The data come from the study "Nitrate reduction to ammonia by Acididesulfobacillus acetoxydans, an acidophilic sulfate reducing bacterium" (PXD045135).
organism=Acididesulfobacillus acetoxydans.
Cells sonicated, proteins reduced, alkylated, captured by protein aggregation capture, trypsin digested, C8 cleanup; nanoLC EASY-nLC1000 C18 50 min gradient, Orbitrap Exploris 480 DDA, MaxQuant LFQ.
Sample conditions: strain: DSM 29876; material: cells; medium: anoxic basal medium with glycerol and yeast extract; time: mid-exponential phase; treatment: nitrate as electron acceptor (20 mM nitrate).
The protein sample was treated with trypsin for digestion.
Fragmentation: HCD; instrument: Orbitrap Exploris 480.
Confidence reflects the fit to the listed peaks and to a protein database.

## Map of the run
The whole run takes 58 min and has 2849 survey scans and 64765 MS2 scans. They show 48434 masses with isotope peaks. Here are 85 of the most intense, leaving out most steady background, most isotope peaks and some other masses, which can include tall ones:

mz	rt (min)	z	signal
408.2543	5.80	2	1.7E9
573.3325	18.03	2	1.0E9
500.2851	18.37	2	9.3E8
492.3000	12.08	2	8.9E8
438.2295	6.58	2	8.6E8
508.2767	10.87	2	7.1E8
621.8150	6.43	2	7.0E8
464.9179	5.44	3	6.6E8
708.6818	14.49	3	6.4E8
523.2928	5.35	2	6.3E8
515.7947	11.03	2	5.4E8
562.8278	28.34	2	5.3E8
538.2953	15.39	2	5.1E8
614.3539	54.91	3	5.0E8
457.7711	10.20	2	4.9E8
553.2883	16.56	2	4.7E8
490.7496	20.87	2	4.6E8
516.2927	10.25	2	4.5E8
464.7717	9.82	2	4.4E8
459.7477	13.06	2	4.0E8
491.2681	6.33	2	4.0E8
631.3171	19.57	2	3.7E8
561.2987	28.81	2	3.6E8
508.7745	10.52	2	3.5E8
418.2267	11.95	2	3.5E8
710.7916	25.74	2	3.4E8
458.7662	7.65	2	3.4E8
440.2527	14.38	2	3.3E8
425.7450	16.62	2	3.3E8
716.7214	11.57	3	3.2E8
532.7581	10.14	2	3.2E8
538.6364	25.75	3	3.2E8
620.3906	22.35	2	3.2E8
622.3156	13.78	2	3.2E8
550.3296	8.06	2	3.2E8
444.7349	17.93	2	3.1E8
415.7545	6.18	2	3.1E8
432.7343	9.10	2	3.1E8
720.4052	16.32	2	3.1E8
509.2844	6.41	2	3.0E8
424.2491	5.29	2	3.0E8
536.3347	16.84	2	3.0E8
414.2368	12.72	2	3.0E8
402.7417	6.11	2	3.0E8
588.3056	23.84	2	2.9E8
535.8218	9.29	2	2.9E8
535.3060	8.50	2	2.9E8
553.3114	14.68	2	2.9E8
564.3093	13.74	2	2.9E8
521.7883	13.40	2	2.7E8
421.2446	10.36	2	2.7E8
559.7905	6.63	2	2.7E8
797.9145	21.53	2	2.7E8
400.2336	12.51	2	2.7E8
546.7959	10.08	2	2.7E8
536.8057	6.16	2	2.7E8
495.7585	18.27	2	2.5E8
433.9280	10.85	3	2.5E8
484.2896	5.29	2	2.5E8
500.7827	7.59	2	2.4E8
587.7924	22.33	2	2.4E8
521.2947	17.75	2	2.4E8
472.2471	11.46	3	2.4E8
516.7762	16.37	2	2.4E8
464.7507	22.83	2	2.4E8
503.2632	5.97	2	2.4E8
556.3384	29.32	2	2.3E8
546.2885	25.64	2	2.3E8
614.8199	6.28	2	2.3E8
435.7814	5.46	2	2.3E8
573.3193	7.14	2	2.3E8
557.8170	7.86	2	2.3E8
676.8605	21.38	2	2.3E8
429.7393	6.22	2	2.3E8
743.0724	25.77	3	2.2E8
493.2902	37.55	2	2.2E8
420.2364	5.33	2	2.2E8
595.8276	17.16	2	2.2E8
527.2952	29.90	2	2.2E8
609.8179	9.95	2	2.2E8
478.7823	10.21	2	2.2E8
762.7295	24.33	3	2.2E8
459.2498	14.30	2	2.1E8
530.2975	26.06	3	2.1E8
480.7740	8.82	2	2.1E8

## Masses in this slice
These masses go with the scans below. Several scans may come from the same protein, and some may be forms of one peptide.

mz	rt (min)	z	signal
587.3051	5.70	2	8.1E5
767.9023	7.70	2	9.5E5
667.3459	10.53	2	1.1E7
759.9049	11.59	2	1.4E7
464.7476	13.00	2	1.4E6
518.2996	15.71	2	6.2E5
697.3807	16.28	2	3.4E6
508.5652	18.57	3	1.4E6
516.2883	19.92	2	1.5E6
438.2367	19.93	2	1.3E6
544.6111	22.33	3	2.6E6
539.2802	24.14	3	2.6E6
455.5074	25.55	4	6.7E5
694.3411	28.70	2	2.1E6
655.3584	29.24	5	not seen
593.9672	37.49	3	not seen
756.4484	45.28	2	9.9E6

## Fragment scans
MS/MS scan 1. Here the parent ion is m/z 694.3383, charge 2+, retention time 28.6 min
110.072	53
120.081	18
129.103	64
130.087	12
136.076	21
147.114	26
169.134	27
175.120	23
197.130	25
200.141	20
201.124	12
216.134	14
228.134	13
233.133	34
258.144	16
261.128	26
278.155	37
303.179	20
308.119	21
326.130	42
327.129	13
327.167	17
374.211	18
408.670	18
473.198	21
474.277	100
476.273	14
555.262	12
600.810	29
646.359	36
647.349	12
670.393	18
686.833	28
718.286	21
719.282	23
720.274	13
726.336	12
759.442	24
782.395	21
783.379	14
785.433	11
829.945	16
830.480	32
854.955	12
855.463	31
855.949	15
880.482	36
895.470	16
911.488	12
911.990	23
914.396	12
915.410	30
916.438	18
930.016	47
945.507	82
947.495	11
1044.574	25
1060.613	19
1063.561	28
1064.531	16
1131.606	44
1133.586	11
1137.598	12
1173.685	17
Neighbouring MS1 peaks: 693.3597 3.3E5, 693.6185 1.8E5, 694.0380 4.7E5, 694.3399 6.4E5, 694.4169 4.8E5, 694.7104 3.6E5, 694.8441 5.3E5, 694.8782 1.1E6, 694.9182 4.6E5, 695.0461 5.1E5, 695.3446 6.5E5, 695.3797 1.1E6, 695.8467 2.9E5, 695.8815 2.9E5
Interpreted peaks: 147.114 = y1+; 278.155 = y2+; 474.277 = y4+; 670.393 = y6+; 326.130 = b3+; 473.198 = b4+; 718.286 = b6+; 914.396 = b8+; 129.103 = y1-H2O+; 130.087 = y1-NH3+; 261.128 = y2-NH3+; 308.119 = b3-H2O+; 110.072 = Imm-H; 120.081 = Imm-F
Ranked matches: {"GMHFMNPVPVMK": 0.99}

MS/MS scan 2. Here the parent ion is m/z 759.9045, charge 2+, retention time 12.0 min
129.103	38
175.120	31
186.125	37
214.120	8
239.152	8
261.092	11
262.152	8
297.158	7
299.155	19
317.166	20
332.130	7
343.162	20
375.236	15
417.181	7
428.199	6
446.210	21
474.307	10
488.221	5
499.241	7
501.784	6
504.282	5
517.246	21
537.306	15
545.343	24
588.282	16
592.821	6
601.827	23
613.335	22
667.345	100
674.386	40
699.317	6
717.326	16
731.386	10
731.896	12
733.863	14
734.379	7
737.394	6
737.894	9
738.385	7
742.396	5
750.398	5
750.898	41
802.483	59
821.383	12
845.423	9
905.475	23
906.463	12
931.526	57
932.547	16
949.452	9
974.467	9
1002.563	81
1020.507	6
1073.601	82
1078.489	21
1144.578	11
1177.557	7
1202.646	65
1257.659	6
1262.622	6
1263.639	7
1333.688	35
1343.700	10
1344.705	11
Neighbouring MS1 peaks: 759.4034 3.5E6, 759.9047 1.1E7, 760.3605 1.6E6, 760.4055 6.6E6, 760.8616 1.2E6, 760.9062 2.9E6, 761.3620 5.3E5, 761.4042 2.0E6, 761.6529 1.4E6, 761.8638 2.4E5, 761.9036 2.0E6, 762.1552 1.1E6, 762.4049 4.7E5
Interpreted peaks: 175.120 = y1+; 262.152 = y2+; 375.236 = y3+; 474.307 = y4+; 545.343 = y5+; 674.386 = y6+; 802.483 = y7+; 931.526 = y8+; 1002.563 = y9+; 501.784 = y9++; 1073.601 = y10+; 537.306 = y10++; 1202.646 = y11+; 601.827 = y11++; 1333.688 = y12+; 667.345 = y12++; 186.125 = b2+; 317.166 = b3+; 446.210 = b4+; 517.246 = b5+; 588.282 = b6+; 717.326 = b7+; 845.423 = b8+; 974.467 = b9+; 1144.578 = b11+; 1257.659 = b12+; 592.821 = y11-H2O++; 299.155 = b3-H2O+; 428.199 = b4-H2O+; 499.241 = b5-H2O+; 699.317 = b7-H2O+; 750.898 = precursor-H2O++; 261.092 = ME internal; 332.130 = MEA internal
Ranked matches: {"GKMEAAEKEAVLSR": 0.99}
Likely interfering peptide: VNEVEQGEMSAQAK, charge 2, m/z 760.36; its peaks: 214.120 = b2+; 343.162 = b3+; 504.282 = y5+; 821.383 = y8+; 1078.489 = y10+; 1177.557 = y11+

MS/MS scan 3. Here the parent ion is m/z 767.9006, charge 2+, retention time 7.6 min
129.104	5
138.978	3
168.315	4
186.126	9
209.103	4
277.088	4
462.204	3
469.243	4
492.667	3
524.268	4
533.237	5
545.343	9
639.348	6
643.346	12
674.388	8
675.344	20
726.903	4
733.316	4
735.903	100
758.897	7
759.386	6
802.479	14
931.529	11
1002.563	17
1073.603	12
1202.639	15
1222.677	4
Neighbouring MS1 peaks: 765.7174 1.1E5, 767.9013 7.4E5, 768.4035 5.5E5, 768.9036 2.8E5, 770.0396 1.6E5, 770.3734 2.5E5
Relative to scan 2, the neutral mass is about 15.99 Da heavier. The peaks in common include that scan's b2+, y5+, y6+, y7+, y8+, y9+, y10+ and y11+. Moved by the same mass, divided by the ion's charge: that scan's b4+ to 462.204, b5+ to 533.237, b7+ to 733.316, y12++ to 675.344.
Interpreted peaks: 545.343 = y5+; 674.388 = y6+; 802.479 = y7+; 931.529 = y8+; 1002.563 = y9+; 1073.603 = y10+; 1202.639 = y11+; 675.344 = y12++; 186.126 = b2+; 462.204 = b4+; 533.237 = b5+; 733.316 = b7+; 643.346 = y12-CH4SO++; 469.243 = b5-CH4SO+; 735.903 = precursor-CH4SO++; 758.897 = precursor-H2O++; 759.386 = precursor-NH3++; 277.088 = M[+15.9949]E internal
Ranked matches: {"GKM[+15.9949]EAAEKEAVLSR": 0.99}

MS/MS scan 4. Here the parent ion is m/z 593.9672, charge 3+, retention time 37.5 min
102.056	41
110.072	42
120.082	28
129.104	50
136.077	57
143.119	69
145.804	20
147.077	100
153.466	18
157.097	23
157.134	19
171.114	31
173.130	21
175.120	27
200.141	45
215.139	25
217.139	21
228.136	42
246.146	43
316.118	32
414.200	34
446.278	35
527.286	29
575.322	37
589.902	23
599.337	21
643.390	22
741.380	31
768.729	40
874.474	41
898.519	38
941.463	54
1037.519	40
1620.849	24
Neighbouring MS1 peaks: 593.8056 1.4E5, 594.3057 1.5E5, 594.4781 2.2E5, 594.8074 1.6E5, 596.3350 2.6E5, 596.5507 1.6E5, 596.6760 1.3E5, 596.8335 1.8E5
Interpreted peaks: 175.120 = y1+; 446.278 = y4+; 575.322 = y5+; 874.474 = y8+; 1037.519 = y9+; 171.114 = b2+; 143.119 = a2+; 102.056 = Imm-E; 136.077 = Imm-Y
Ranked matches: {"GLATDDAVYGEIEALSR": 0.90}
Likely interfering peptide: NIADLVDAEVGA, charge 2, m/z 593.80; its peaks: 147.077 = y2+; 228.136 = b2+; 246.146 = y3+; 414.200 = b4+; 527.286 = b5+; 741.380 = b7+; 941.463 = b9+

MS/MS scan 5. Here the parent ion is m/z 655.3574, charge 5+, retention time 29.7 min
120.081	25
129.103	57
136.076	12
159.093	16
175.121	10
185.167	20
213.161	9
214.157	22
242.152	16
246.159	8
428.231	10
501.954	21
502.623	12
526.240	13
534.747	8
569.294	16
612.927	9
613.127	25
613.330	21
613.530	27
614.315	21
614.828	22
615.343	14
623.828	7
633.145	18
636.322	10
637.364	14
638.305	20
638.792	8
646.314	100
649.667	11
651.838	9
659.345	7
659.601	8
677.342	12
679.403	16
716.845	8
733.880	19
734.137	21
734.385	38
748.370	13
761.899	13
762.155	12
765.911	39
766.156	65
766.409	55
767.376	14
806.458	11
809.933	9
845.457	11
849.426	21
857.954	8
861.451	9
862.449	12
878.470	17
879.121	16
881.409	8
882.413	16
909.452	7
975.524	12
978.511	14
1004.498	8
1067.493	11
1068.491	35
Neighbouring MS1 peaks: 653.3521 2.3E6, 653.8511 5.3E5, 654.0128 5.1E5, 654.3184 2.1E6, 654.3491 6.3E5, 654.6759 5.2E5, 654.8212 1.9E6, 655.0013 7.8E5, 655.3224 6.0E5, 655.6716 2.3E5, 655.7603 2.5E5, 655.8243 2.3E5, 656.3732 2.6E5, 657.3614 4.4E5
Interpreted peaks: 175.121 = y1+; 246.159 = y2+; 862.449 = y8+; 213.161 = b2+; 975.524 = b9+; 806.458 = y14-H2O++; 659.345 = b6-NH3+; 185.167 = a2+; 136.076 = Imm-Y; 159.093 = Imm-W
Ranked matches: {"LVNVYSGEILEGQAVAVWRGRIAYVGPEAR": 0.50, "something else": 0.50}

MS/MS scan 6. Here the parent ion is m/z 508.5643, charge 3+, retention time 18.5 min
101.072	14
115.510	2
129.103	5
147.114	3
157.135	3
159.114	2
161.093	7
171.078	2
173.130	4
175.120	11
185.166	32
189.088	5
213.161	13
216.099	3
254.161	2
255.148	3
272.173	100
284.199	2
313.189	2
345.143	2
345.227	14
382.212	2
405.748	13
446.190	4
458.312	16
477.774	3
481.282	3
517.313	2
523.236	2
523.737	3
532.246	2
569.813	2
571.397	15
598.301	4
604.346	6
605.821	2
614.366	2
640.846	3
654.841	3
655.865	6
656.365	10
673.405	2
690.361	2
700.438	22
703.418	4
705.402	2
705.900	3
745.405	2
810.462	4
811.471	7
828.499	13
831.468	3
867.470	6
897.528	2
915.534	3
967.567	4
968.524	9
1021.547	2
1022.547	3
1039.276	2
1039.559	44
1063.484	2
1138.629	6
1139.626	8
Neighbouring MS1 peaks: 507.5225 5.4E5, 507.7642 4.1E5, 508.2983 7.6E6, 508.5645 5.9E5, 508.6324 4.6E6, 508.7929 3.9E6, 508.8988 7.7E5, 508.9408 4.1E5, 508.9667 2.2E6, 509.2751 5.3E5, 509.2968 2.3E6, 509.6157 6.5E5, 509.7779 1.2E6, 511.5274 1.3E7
Interpreted peaks: 147.114 = y1+; 1063.484 = y9+; 532.246 = y9++; 129.103 = y1-H2O+; 523.236 = y9-H2O++; 523.737 = y9-H2O++ M+1
Ranked matches: {"EMTVEEATHDSFK": 0.60, "something else": 0.40}
Likely interfering peptide: TSQEIIGLR, charge 2, m/z 508.79; its peaks: 175.120 = y1+; 189.088 = b2+; 345.227 = y3+; 446.190 = b4+; 458.312 = y4+; 700.438 = y6+; 828.499 = y7+

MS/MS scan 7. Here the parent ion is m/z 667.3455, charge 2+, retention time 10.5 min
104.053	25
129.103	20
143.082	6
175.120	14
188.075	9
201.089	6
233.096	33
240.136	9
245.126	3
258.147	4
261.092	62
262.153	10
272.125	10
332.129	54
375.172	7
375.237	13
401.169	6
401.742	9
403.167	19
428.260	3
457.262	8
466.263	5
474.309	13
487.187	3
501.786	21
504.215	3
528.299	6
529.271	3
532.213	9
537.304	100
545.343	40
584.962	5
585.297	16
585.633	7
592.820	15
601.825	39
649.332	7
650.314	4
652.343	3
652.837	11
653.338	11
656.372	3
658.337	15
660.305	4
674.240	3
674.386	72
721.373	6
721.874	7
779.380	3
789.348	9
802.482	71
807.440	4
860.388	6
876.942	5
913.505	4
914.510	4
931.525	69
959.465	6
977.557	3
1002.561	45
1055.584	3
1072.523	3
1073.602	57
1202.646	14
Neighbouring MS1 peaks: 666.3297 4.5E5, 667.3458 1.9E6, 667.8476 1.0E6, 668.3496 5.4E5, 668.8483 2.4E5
Against scan 2, the neutral mass is about 185.12 Da lighter. Shared peaks include that scan's y7+, y8+, y9+, y9++, y10+, y10++, y11+ and y11++. Shifted by that mass: scan 2's b4+ to 261.092 (b2+ here), b5+ to 332.129 (b3+ here), b6+ to 403.167 (b4+ here), b7+ to 532.213 (b5+ here), b8+ to 660.305 (b6+ here).
Interpreted peaks: 175.120 = y1+; 262.153 = y2+; 375.237 = y3+; 474.309 = y4+; 545.343 = y5+; 674.386 = y6+; 802.482 = y7+; 401.742 = y7++; 931.525 = y8+; 466.263 = y8++; 1002.561 = y9+; 501.786 = y9++; 1073.602 = y10+; 537.304 = y10++; 1202.646 = y11+; 601.825 = y11++; 261.092 = b2+; 332.129 = b3+; 403.167 = b4+; 532.213 = b5+; 660.305 = b6+; 789.348 = b7+; 860.388 = b8+; 245.126 = y2-NH3+; 656.372 = y6-H2O+; 457.262 = y8-H2O++; 1055.584 = y10-H2O+; 528.299 = y10-H2O++; 592.820 = y11-H2O++; 233.096 = a2+; 375.172 = a4+; 504.215 = a5+; 658.337 = precursor-H2O++; 143.082 = AA internal; 201.089 = EA internal; 240.136 = EK-H2O internal; 258.147 = EK internal; 272.125 = EAA internal; 401.169 = EAAE internal; 104.053 = Imm-M
Ranked matches: {"MEAAEKEAVLSR": 0.99}

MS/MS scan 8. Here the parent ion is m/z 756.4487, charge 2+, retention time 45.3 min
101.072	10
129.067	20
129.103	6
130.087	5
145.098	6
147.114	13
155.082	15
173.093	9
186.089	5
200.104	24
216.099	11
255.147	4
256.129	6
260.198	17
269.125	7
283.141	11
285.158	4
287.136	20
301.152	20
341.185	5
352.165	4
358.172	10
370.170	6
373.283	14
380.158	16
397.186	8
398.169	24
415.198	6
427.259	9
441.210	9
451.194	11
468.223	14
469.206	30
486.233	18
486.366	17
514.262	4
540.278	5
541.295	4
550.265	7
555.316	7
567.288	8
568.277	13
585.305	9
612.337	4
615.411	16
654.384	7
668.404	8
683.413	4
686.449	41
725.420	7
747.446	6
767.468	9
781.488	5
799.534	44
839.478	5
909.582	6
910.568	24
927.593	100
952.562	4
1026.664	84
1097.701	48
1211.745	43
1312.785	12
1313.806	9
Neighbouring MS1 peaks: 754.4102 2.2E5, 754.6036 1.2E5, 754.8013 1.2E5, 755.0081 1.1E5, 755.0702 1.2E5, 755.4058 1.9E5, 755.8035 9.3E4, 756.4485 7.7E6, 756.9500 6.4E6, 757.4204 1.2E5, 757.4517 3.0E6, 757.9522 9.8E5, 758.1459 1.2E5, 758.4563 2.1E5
Interpreted peaks: 147.114 = y1+; 260.198 = y2+; 373.283 = y3+; 486.366 = y4+; 615.411 = y5+; 686.449 = y6+; 799.534 = y7+; 927.593 = y8+; 1026.664 = y9+; 1097.701 = y10+; 1211.745 = y11+; 1312.785 = y12+; 129.067 = b2+; 200.104 = b3+; 301.152 = b4+; 415.198 = b5+; 486.233 = b6+; 585.305 = b7+; 129.103 = y1-H2O+; 130.087 = y1-NH3+; 909.582 = y8-H2O+; 910.568 = y8-NH3+; 683.413 = y13-H2O++; 283.141 = b4-H2O+; 397.186 = b5-H2O+; 398.169 = b5-NH3+; 468.223 = b6-H2O+; 469.206 = b6-NH3+; 567.288 = b7-H2O+; 568.277 = b7-NH3+; 101.072 = a2+; 747.446 = precursor-H2O++; 145.098 = AT-CO internal; 155.082 = AT-H2O internal; 173.093 = AT internal; 186.089 = NA internal; 216.099 = TN internal; 269.125 = ATN-H2O internal; 285.158 = NAV internal; 287.136 = ATN internal; 358.172 = AATN internal; 427.259 = IAEL internal
Ranked matches: {"GAATNAVQIAELLLK": 0.99}

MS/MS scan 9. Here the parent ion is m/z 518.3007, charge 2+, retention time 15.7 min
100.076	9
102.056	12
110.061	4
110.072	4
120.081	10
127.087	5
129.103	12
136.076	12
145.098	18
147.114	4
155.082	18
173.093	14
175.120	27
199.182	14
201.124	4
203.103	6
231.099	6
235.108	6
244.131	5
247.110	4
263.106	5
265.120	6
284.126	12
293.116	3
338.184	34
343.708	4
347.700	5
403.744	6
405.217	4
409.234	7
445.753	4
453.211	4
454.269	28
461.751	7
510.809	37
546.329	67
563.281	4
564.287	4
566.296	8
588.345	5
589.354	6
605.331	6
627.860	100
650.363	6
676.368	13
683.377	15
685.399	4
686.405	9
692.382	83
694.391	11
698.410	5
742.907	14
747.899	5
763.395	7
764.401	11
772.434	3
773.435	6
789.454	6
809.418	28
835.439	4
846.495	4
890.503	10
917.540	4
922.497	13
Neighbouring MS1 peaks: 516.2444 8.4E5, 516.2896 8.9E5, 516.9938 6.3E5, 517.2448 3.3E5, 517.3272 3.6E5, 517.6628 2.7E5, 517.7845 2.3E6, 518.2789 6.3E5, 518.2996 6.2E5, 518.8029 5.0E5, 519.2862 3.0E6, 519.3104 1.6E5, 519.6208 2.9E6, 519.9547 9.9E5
Interpreted peaks: 175.120 = y1+; 338.184 = y2+; 453.211 = y3+; 566.296 = y4+; 694.391 = y5+; 347.700 = y5++; 809.418 = y6+; 405.217 = y6++; 922.497 = y7+; 461.751 = y7++; 698.410 = b6+; 199.182 = a2+; 136.076 = Imm-Y
Ranked matches: {"ILDKLDYR": 0.99}

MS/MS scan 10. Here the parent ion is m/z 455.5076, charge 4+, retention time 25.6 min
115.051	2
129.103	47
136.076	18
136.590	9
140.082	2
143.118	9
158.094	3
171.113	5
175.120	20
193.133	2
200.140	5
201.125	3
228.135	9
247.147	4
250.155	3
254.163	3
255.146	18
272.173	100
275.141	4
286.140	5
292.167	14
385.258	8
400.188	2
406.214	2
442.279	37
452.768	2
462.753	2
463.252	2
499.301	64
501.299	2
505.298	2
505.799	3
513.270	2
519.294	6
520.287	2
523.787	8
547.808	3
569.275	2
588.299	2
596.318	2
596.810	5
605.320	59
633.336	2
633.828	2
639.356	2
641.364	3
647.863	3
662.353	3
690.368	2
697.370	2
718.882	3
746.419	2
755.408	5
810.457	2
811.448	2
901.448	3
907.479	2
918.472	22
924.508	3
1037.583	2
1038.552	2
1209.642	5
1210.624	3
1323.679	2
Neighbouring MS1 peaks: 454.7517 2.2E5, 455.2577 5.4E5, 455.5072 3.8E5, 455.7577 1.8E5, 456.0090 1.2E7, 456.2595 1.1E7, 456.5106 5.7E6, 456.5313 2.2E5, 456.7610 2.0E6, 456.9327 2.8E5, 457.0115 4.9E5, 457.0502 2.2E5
Interpreted peaks: 175.120 = y1+; 272.173 = y2+; 136.590 = y2++; 158.094 = y1-NH3+; 254.163 = y2-H2O+; 255.146 = y2-NH3+; 286.140 = ADV internal
Ranked matches: {"EIFSAADVARFLARPR": 0.60, "something else": 0.40}
Likely interfering peptide: YKYNKLNLGDIGGIPR, charge 4, m/z 456.01; its peaks: 292.167 = b2+; 385.258 = y3+; 442.279 = y4+; 499.301 = y5+; 569.275 = b4+; 697.370 = b5+; 810.457 = b6+; 1037.583 = b8+

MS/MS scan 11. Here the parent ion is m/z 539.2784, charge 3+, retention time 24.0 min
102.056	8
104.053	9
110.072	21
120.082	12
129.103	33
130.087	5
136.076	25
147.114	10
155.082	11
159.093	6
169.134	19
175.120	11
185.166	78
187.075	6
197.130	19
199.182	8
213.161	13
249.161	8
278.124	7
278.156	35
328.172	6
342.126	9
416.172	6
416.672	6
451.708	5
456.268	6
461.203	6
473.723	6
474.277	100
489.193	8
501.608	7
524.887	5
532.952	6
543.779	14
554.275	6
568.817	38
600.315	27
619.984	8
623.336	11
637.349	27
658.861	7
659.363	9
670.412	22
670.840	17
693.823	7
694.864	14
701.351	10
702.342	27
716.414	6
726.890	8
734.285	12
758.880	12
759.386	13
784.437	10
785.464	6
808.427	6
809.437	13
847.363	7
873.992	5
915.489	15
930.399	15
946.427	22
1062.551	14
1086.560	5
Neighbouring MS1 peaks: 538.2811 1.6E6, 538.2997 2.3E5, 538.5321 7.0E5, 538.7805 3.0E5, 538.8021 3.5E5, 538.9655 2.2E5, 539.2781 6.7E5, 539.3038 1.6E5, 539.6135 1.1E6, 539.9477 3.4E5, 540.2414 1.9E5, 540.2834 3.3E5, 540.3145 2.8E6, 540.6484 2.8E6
Against scan 1, the neutral mass is about 228.15 Da heavier. The peaks in common include scan 1's y1+, y2+ and y4+. Moved by the same mass: that scan's b3+ to 554.275 (b5+ here), b4+ to 701.351 (b6+ here), b6+ to 946.427 (b8+ here).
Interpreted peaks: 147.114 = y1+; 278.156 = y2+; 474.277 = y4+; 670.412 = y6+; 784.437 = y7+; 915.489 = y8+; 1062.551 = y9+; 600.315 = y10++; 702.342 = y12++; 758.880 = y13++; 213.161 = b2+; 554.275 = b5+; 701.351 = b6+; 946.427 = b8+; 473.723 = b8++; 129.103 = y1-H2O+; 130.087 = y1-NH3+; 456.268 = y4-H2O+; 693.823 = y12-NH3++; 637.349 = b6-CH4SO+; 185.166 = a2+; 169.134 = PV-CO internal; 197.130 = PV internal; 328.172 = PVM internal; 342.126 = GM[+15.9949]H internal; 489.193 = GM[+15.9949]HF internal; 104.053 = Imm-M; 110.072 = Imm-H; 120.082 = Imm-F; 759.386 = y13++ M+1
Ranked matches: {"VIGM[+15.9949]HFMNPVPVMK": 0.99}

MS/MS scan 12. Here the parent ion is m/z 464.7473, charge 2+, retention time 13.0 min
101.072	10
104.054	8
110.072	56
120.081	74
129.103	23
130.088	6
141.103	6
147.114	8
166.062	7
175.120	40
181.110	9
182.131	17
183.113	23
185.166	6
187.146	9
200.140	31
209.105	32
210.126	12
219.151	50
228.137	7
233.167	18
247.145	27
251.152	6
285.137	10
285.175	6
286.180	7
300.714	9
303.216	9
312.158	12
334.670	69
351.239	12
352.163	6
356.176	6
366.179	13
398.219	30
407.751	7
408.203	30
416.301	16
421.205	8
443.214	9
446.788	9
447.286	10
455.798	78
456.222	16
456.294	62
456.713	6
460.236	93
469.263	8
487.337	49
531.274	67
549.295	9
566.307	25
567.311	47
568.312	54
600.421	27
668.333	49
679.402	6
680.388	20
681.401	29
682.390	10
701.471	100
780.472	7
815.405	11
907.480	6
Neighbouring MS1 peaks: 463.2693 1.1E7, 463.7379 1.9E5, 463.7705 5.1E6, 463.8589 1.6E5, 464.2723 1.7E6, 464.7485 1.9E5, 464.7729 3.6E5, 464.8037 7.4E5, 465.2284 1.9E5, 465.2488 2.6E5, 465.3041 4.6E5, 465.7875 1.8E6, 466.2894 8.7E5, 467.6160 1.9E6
Interpreted peaks: 175.120 = y1+; 460.236 = y4+; 531.274 = y5+; 668.333 = y6+; 334.670 = y6++; 815.405 = y7+; 408.203 = y7++; 398.219 = b3+; 469.263 = b4+; 566.307 = b5+; 443.214 = y4-NH3+; 233.167 = a2+; 356.176 = FHA internal; 104.054 = Imm-M; 110.072 = Imm-H; 120.081 = Imm-F
Ranked matches: {"IFHAPGMR": 0.99}
Likely interfering peptide: QVTLAIKR, charge 2, m/z 464.80; its peaks: 228.137 = b2+; 303.216 = y2+; 416.301 = y3+; 487.337 = y4+; 600.421 = y5+; 701.471 = y6+

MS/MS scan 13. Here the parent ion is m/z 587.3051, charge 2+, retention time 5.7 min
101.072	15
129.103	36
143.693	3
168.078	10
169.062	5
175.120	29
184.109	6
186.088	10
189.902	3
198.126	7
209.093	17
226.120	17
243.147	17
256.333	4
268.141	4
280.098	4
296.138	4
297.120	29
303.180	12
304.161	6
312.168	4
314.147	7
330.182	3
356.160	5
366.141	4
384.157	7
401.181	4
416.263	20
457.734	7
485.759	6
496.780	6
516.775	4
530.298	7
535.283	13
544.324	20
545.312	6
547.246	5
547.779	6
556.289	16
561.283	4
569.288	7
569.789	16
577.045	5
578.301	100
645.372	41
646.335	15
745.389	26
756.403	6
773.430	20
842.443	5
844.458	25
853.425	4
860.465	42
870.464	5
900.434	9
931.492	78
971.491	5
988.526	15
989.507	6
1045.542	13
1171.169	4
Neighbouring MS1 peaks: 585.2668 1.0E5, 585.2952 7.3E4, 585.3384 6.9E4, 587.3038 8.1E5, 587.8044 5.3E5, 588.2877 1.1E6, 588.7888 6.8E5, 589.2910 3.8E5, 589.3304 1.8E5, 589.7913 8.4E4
Interpreted peaks: 175.120 = y1+; 303.180 = y2+; 416.263 = y3+; 544.324 = y4+; 645.372 = y5+; 773.430 = y6+; 860.465 = y7+; 988.526 = y8+; 1045.542 = y9+; 186.088 = b2+; 314.147 = b3+; 401.181 = b4+; 756.403 = y6-NH3+; 971.491 = y8-NH3+; 485.759 = y8-H2O++; 168.078 = b2-H2O+; 169.062 = b2-NH3+; 296.138 = b3-H2O+; 297.120 = b3-NH3+; 384.157 = b4-NH3+; 853.425 = b8-H2O+; 101.072 = a1+; 578.301 = precursor-H2O++
Ranked matches: {"QGQSQTQLQR": 0.99}
Likely interfering peptide: NKSVVVNEER, charge 2, m/z 587.32; its peaks: 243.147 = b2+; 304.161 = y2+; 330.182 = b3+; 745.389 = y6+; 844.458 = y7+; 931.492 = y8+

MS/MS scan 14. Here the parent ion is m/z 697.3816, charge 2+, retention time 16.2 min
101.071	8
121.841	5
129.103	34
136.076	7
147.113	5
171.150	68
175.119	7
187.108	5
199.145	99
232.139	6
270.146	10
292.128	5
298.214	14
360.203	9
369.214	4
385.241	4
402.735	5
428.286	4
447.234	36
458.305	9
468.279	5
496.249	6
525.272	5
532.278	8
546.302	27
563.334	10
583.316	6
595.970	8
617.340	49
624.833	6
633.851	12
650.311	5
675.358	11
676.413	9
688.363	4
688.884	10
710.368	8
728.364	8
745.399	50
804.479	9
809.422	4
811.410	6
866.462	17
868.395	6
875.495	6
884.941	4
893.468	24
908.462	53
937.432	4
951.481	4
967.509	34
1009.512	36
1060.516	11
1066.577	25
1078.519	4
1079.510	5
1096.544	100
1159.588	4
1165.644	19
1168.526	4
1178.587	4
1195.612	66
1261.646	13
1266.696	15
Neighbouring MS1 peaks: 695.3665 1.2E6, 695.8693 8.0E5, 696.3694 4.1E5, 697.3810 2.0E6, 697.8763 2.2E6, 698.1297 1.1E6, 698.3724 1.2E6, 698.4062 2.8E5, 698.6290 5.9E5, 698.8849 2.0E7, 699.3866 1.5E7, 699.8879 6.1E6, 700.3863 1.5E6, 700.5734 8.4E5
Interpreted peaks: 175.119 = y1+; 232.139 = y2+; 360.203 = y4+; 447.234 = y5+; 546.302 = y6+; 617.340 = y7+; 745.399 = y8+; 908.462 = y9+; 1009.512 = y10+; 1096.544 = y11+; 1195.612 = y12+; 199.145 = b2+; 298.214 = b3+; 496.249 = y10-H2O++; 1079.510 = y11-NH3+; 1178.587 = y12-NH3+; 171.150 = a2+; 187.108 = VS internal; 292.128 = YQ internal; 101.071 = Imm-Q; 136.076 = Imm-Y
Ranked matches: {"VVVSTYQAVSGAGR": 0.99}
Likely interfering peptide: KTVVTGVEMFRK, charge 2, m/z 697.90; its peaks: 147.113 = y1+; 428.286 = b4+; 710.368 = y5+; 866.462 = y7+; 967.509 = y8+; 1066.577 = y9+; 1165.644 = y10+; 1266.696 = y11+

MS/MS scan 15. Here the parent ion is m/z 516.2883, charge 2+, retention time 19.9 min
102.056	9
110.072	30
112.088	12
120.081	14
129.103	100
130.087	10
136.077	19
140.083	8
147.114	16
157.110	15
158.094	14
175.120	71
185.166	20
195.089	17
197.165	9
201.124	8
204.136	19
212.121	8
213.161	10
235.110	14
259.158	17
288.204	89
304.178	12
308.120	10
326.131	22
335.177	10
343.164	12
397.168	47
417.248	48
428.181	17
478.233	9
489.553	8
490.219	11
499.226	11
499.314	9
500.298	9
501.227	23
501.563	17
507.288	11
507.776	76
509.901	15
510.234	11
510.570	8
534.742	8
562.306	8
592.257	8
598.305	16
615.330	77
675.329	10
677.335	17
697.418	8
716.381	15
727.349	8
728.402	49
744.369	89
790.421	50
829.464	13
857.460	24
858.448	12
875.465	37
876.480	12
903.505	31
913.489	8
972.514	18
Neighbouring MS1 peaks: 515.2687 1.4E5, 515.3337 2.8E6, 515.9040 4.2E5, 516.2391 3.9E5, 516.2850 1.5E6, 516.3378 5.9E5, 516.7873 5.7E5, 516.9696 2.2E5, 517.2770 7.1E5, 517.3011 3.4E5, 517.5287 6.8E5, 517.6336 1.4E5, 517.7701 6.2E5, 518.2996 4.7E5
Interpreted peaks: 175.120 = y1+; 288.204 = y2+; 417.248 = y3+; 728.402 = y6+; 875.465 = y7+; 304.178 = b2+; 500.298 = b4+; 615.330 = b5+; 744.369 = b6+; 857.460 = b7+; 157.110 = y1-H2O+; 158.094 = y1-NH3+; 858.448 = y7-NH3+; 598.305 = b5-NH3+; 727.349 = b6-NH3+; 716.381 = a6+; 829.464 = a7+; 507.288 = precursor-H2O++; 507.776 = precursor-NH3++; 102.056 = Imm-E; 112.088 = Imm-R-NH3; 120.081 = Imm-F
Ranked matches: {"RFPVDELR": 0.99}
Likely interfering peptide: KLIDNLMGK, charge 2, m/z 516.30; its peaks: 147.114 = y1+; 204.136 = y2+; 335.177 = y3+; 562.306 = y5+; 677.335 = y6+; 790.421 = y7+; 903.505 = y8+

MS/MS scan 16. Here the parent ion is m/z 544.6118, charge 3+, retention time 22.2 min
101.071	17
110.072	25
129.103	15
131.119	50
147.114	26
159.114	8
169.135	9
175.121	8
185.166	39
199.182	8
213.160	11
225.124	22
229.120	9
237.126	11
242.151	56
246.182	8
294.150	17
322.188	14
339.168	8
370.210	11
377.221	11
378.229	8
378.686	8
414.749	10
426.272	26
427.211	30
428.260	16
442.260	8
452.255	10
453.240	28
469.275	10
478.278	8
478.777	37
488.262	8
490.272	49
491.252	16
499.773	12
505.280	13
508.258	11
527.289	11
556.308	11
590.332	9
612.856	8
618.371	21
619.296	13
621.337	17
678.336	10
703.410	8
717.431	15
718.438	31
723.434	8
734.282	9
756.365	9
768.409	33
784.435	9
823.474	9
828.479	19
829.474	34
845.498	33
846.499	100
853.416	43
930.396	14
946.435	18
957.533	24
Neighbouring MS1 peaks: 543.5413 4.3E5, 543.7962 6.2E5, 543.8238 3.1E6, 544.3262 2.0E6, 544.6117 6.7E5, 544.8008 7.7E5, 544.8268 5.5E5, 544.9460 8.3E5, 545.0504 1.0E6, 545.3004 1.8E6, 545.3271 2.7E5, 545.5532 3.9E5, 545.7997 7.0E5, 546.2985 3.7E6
Relative to scan 11, this peptide measures about 16.00 Da heavier. Recurring here: that scan's b2+, b8+ and y1+. Moved by the same mass: scan 11's y2+ to 294.150, y4+ to 490.272.
Interpreted peaks: 147.114 = y1+; 294.150 = y2+; 490.272 = y4+; 213.160 = b2+; 946.435 = b8+; 129.103 = y1-H2O+; 426.272 = y4-CH4SO+; 237.126 = y4-NH3++; 185.166 = a2+; 110.072 = Imm-H
Ranked matches: {"VIGMHFM[+15.9949]NPVPVM[+15.9949]K": 0.60, "VIGM[+15.9949]HFMNPVPVM[+15.9949]K": 0.30}
Likely interfering peptide: AGLRKEEVDLLVPHQANMR, charge 4, m/z 544.80; its peaks: 175.121 = y1+; 242.151 = b3+; 756.365 = y6+; 784.435 = b7+; 853.416 = y7+

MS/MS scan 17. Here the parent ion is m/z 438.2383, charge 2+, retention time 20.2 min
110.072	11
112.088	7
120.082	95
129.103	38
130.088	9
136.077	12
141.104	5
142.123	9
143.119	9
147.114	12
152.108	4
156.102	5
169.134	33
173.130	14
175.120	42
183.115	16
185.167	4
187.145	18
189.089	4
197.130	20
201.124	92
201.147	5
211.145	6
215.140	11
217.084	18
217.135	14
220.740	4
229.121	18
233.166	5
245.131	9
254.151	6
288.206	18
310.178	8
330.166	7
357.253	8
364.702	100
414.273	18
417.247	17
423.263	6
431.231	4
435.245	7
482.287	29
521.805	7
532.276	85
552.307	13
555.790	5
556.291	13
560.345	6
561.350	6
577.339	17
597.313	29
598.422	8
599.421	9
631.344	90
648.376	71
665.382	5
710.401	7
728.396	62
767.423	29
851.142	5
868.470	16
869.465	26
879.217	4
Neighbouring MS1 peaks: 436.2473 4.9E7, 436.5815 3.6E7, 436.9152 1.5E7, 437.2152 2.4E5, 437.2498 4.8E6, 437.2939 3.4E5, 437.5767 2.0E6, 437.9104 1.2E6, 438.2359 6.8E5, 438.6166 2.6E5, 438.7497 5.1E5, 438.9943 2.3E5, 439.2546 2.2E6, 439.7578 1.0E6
Compared with scan 15, the neutral mass is about 156.10 Da lighter. Shared peaks include scan 15's y1+, y2+, y3+ and y6+.
Interpreted peaks: 175.120 = y1+; 288.206 = y2+; 417.247 = y3+; 532.276 = y4+; 631.344 = y5+; 728.396 = y6+; 364.702 = y6++; 245.131 = b2+; 217.135 = a2+; 169.134 = PV-CO internal; 197.130 = PV internal; 112.088 = Imm-R-NH3; 120.082 = Imm-F
Ranked matches: {"FPVDELR": 0.99}

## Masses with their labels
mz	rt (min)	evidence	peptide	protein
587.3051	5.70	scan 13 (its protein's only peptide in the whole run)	QGQSQTQLQR	DUF2877 domain-containing protein (A0A8S0Y2L1) (rests on one peptide)
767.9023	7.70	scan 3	GKM[+15.9949]EAAEKEAVLSR	3-hydroxybutyryl-CoA dehydrogenase (A0A8S0WMD1)
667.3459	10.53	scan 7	MEAAEKEAVLSR	3-hydroxybutyryl-CoA dehydrogenase (A0A8S0WMD1)
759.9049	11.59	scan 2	GKMEAAEKEAVLSR	3-hydroxybutyryl-CoA dehydrogenase (A0A8S0WMD1)
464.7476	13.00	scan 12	IFHAPGMR	asd
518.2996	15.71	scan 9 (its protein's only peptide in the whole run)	ILDKLDYR	LD-carboxypeptidase A, C-terminal domain protein (A0A8S0XBZ5) (rests on one peptide)
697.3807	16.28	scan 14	VVVSTYQAVSGAGR	asd
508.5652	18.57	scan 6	EMTVEEATHDSFK (uncertain)	asd, if the peptide is right
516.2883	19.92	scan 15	RFPVDELR	asd
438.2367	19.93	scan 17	FPVDELR	asd
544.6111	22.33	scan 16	VIGMHFM[+15.9949]NPVPVM[+15.9949]K (site uncertain)	3-hydroxybutyryl-CoA dehydrogenase (A0A8S0WMD1)
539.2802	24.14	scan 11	VIGM[+15.9949]HFMNPVPVMK	3-hydroxybutyryl-CoA dehydrogenase (A0A8S0WMD1)
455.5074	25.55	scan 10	EIFSAADVARFLARPR (uncertain)	ade, if the peptide is right
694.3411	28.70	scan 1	GMHFMNPVPVMK	3-hydroxybutyryl-CoA dehydrogenase (A0A8S0WMD1)
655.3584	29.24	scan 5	LVNVYSGEILEGQAVAVWRGRIAYVGPEAR (only a guess)	ade, if the peptide is right
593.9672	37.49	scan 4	GLATDDAVYGEIEALSR	3-hydroxybutyryl-CoA dehydrogenase (A0A8S0WMD1)
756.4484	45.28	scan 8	GAATNAVQIAELLLK	asd

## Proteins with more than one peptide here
- Scans 1, 2, 3, 4, 7, 11 and 16: 5 peptides of 3-hydroxybutyryl-CoA dehydrogenase (DEACI_1117, A0A8S0WMD1). These scans cover residues 55-68, 134-147 and 154-170 of its 279 residues.
- Scans 8, 12, 14, 15 and 17: 5 peptides of Aspartate-semialdehyde dehydrogenase (asd, A0A8S0WH87). These scans cover residues 25-32, 147-160, 218-225 and 316-330 of its 330 residues. Scan 6 may belong here too.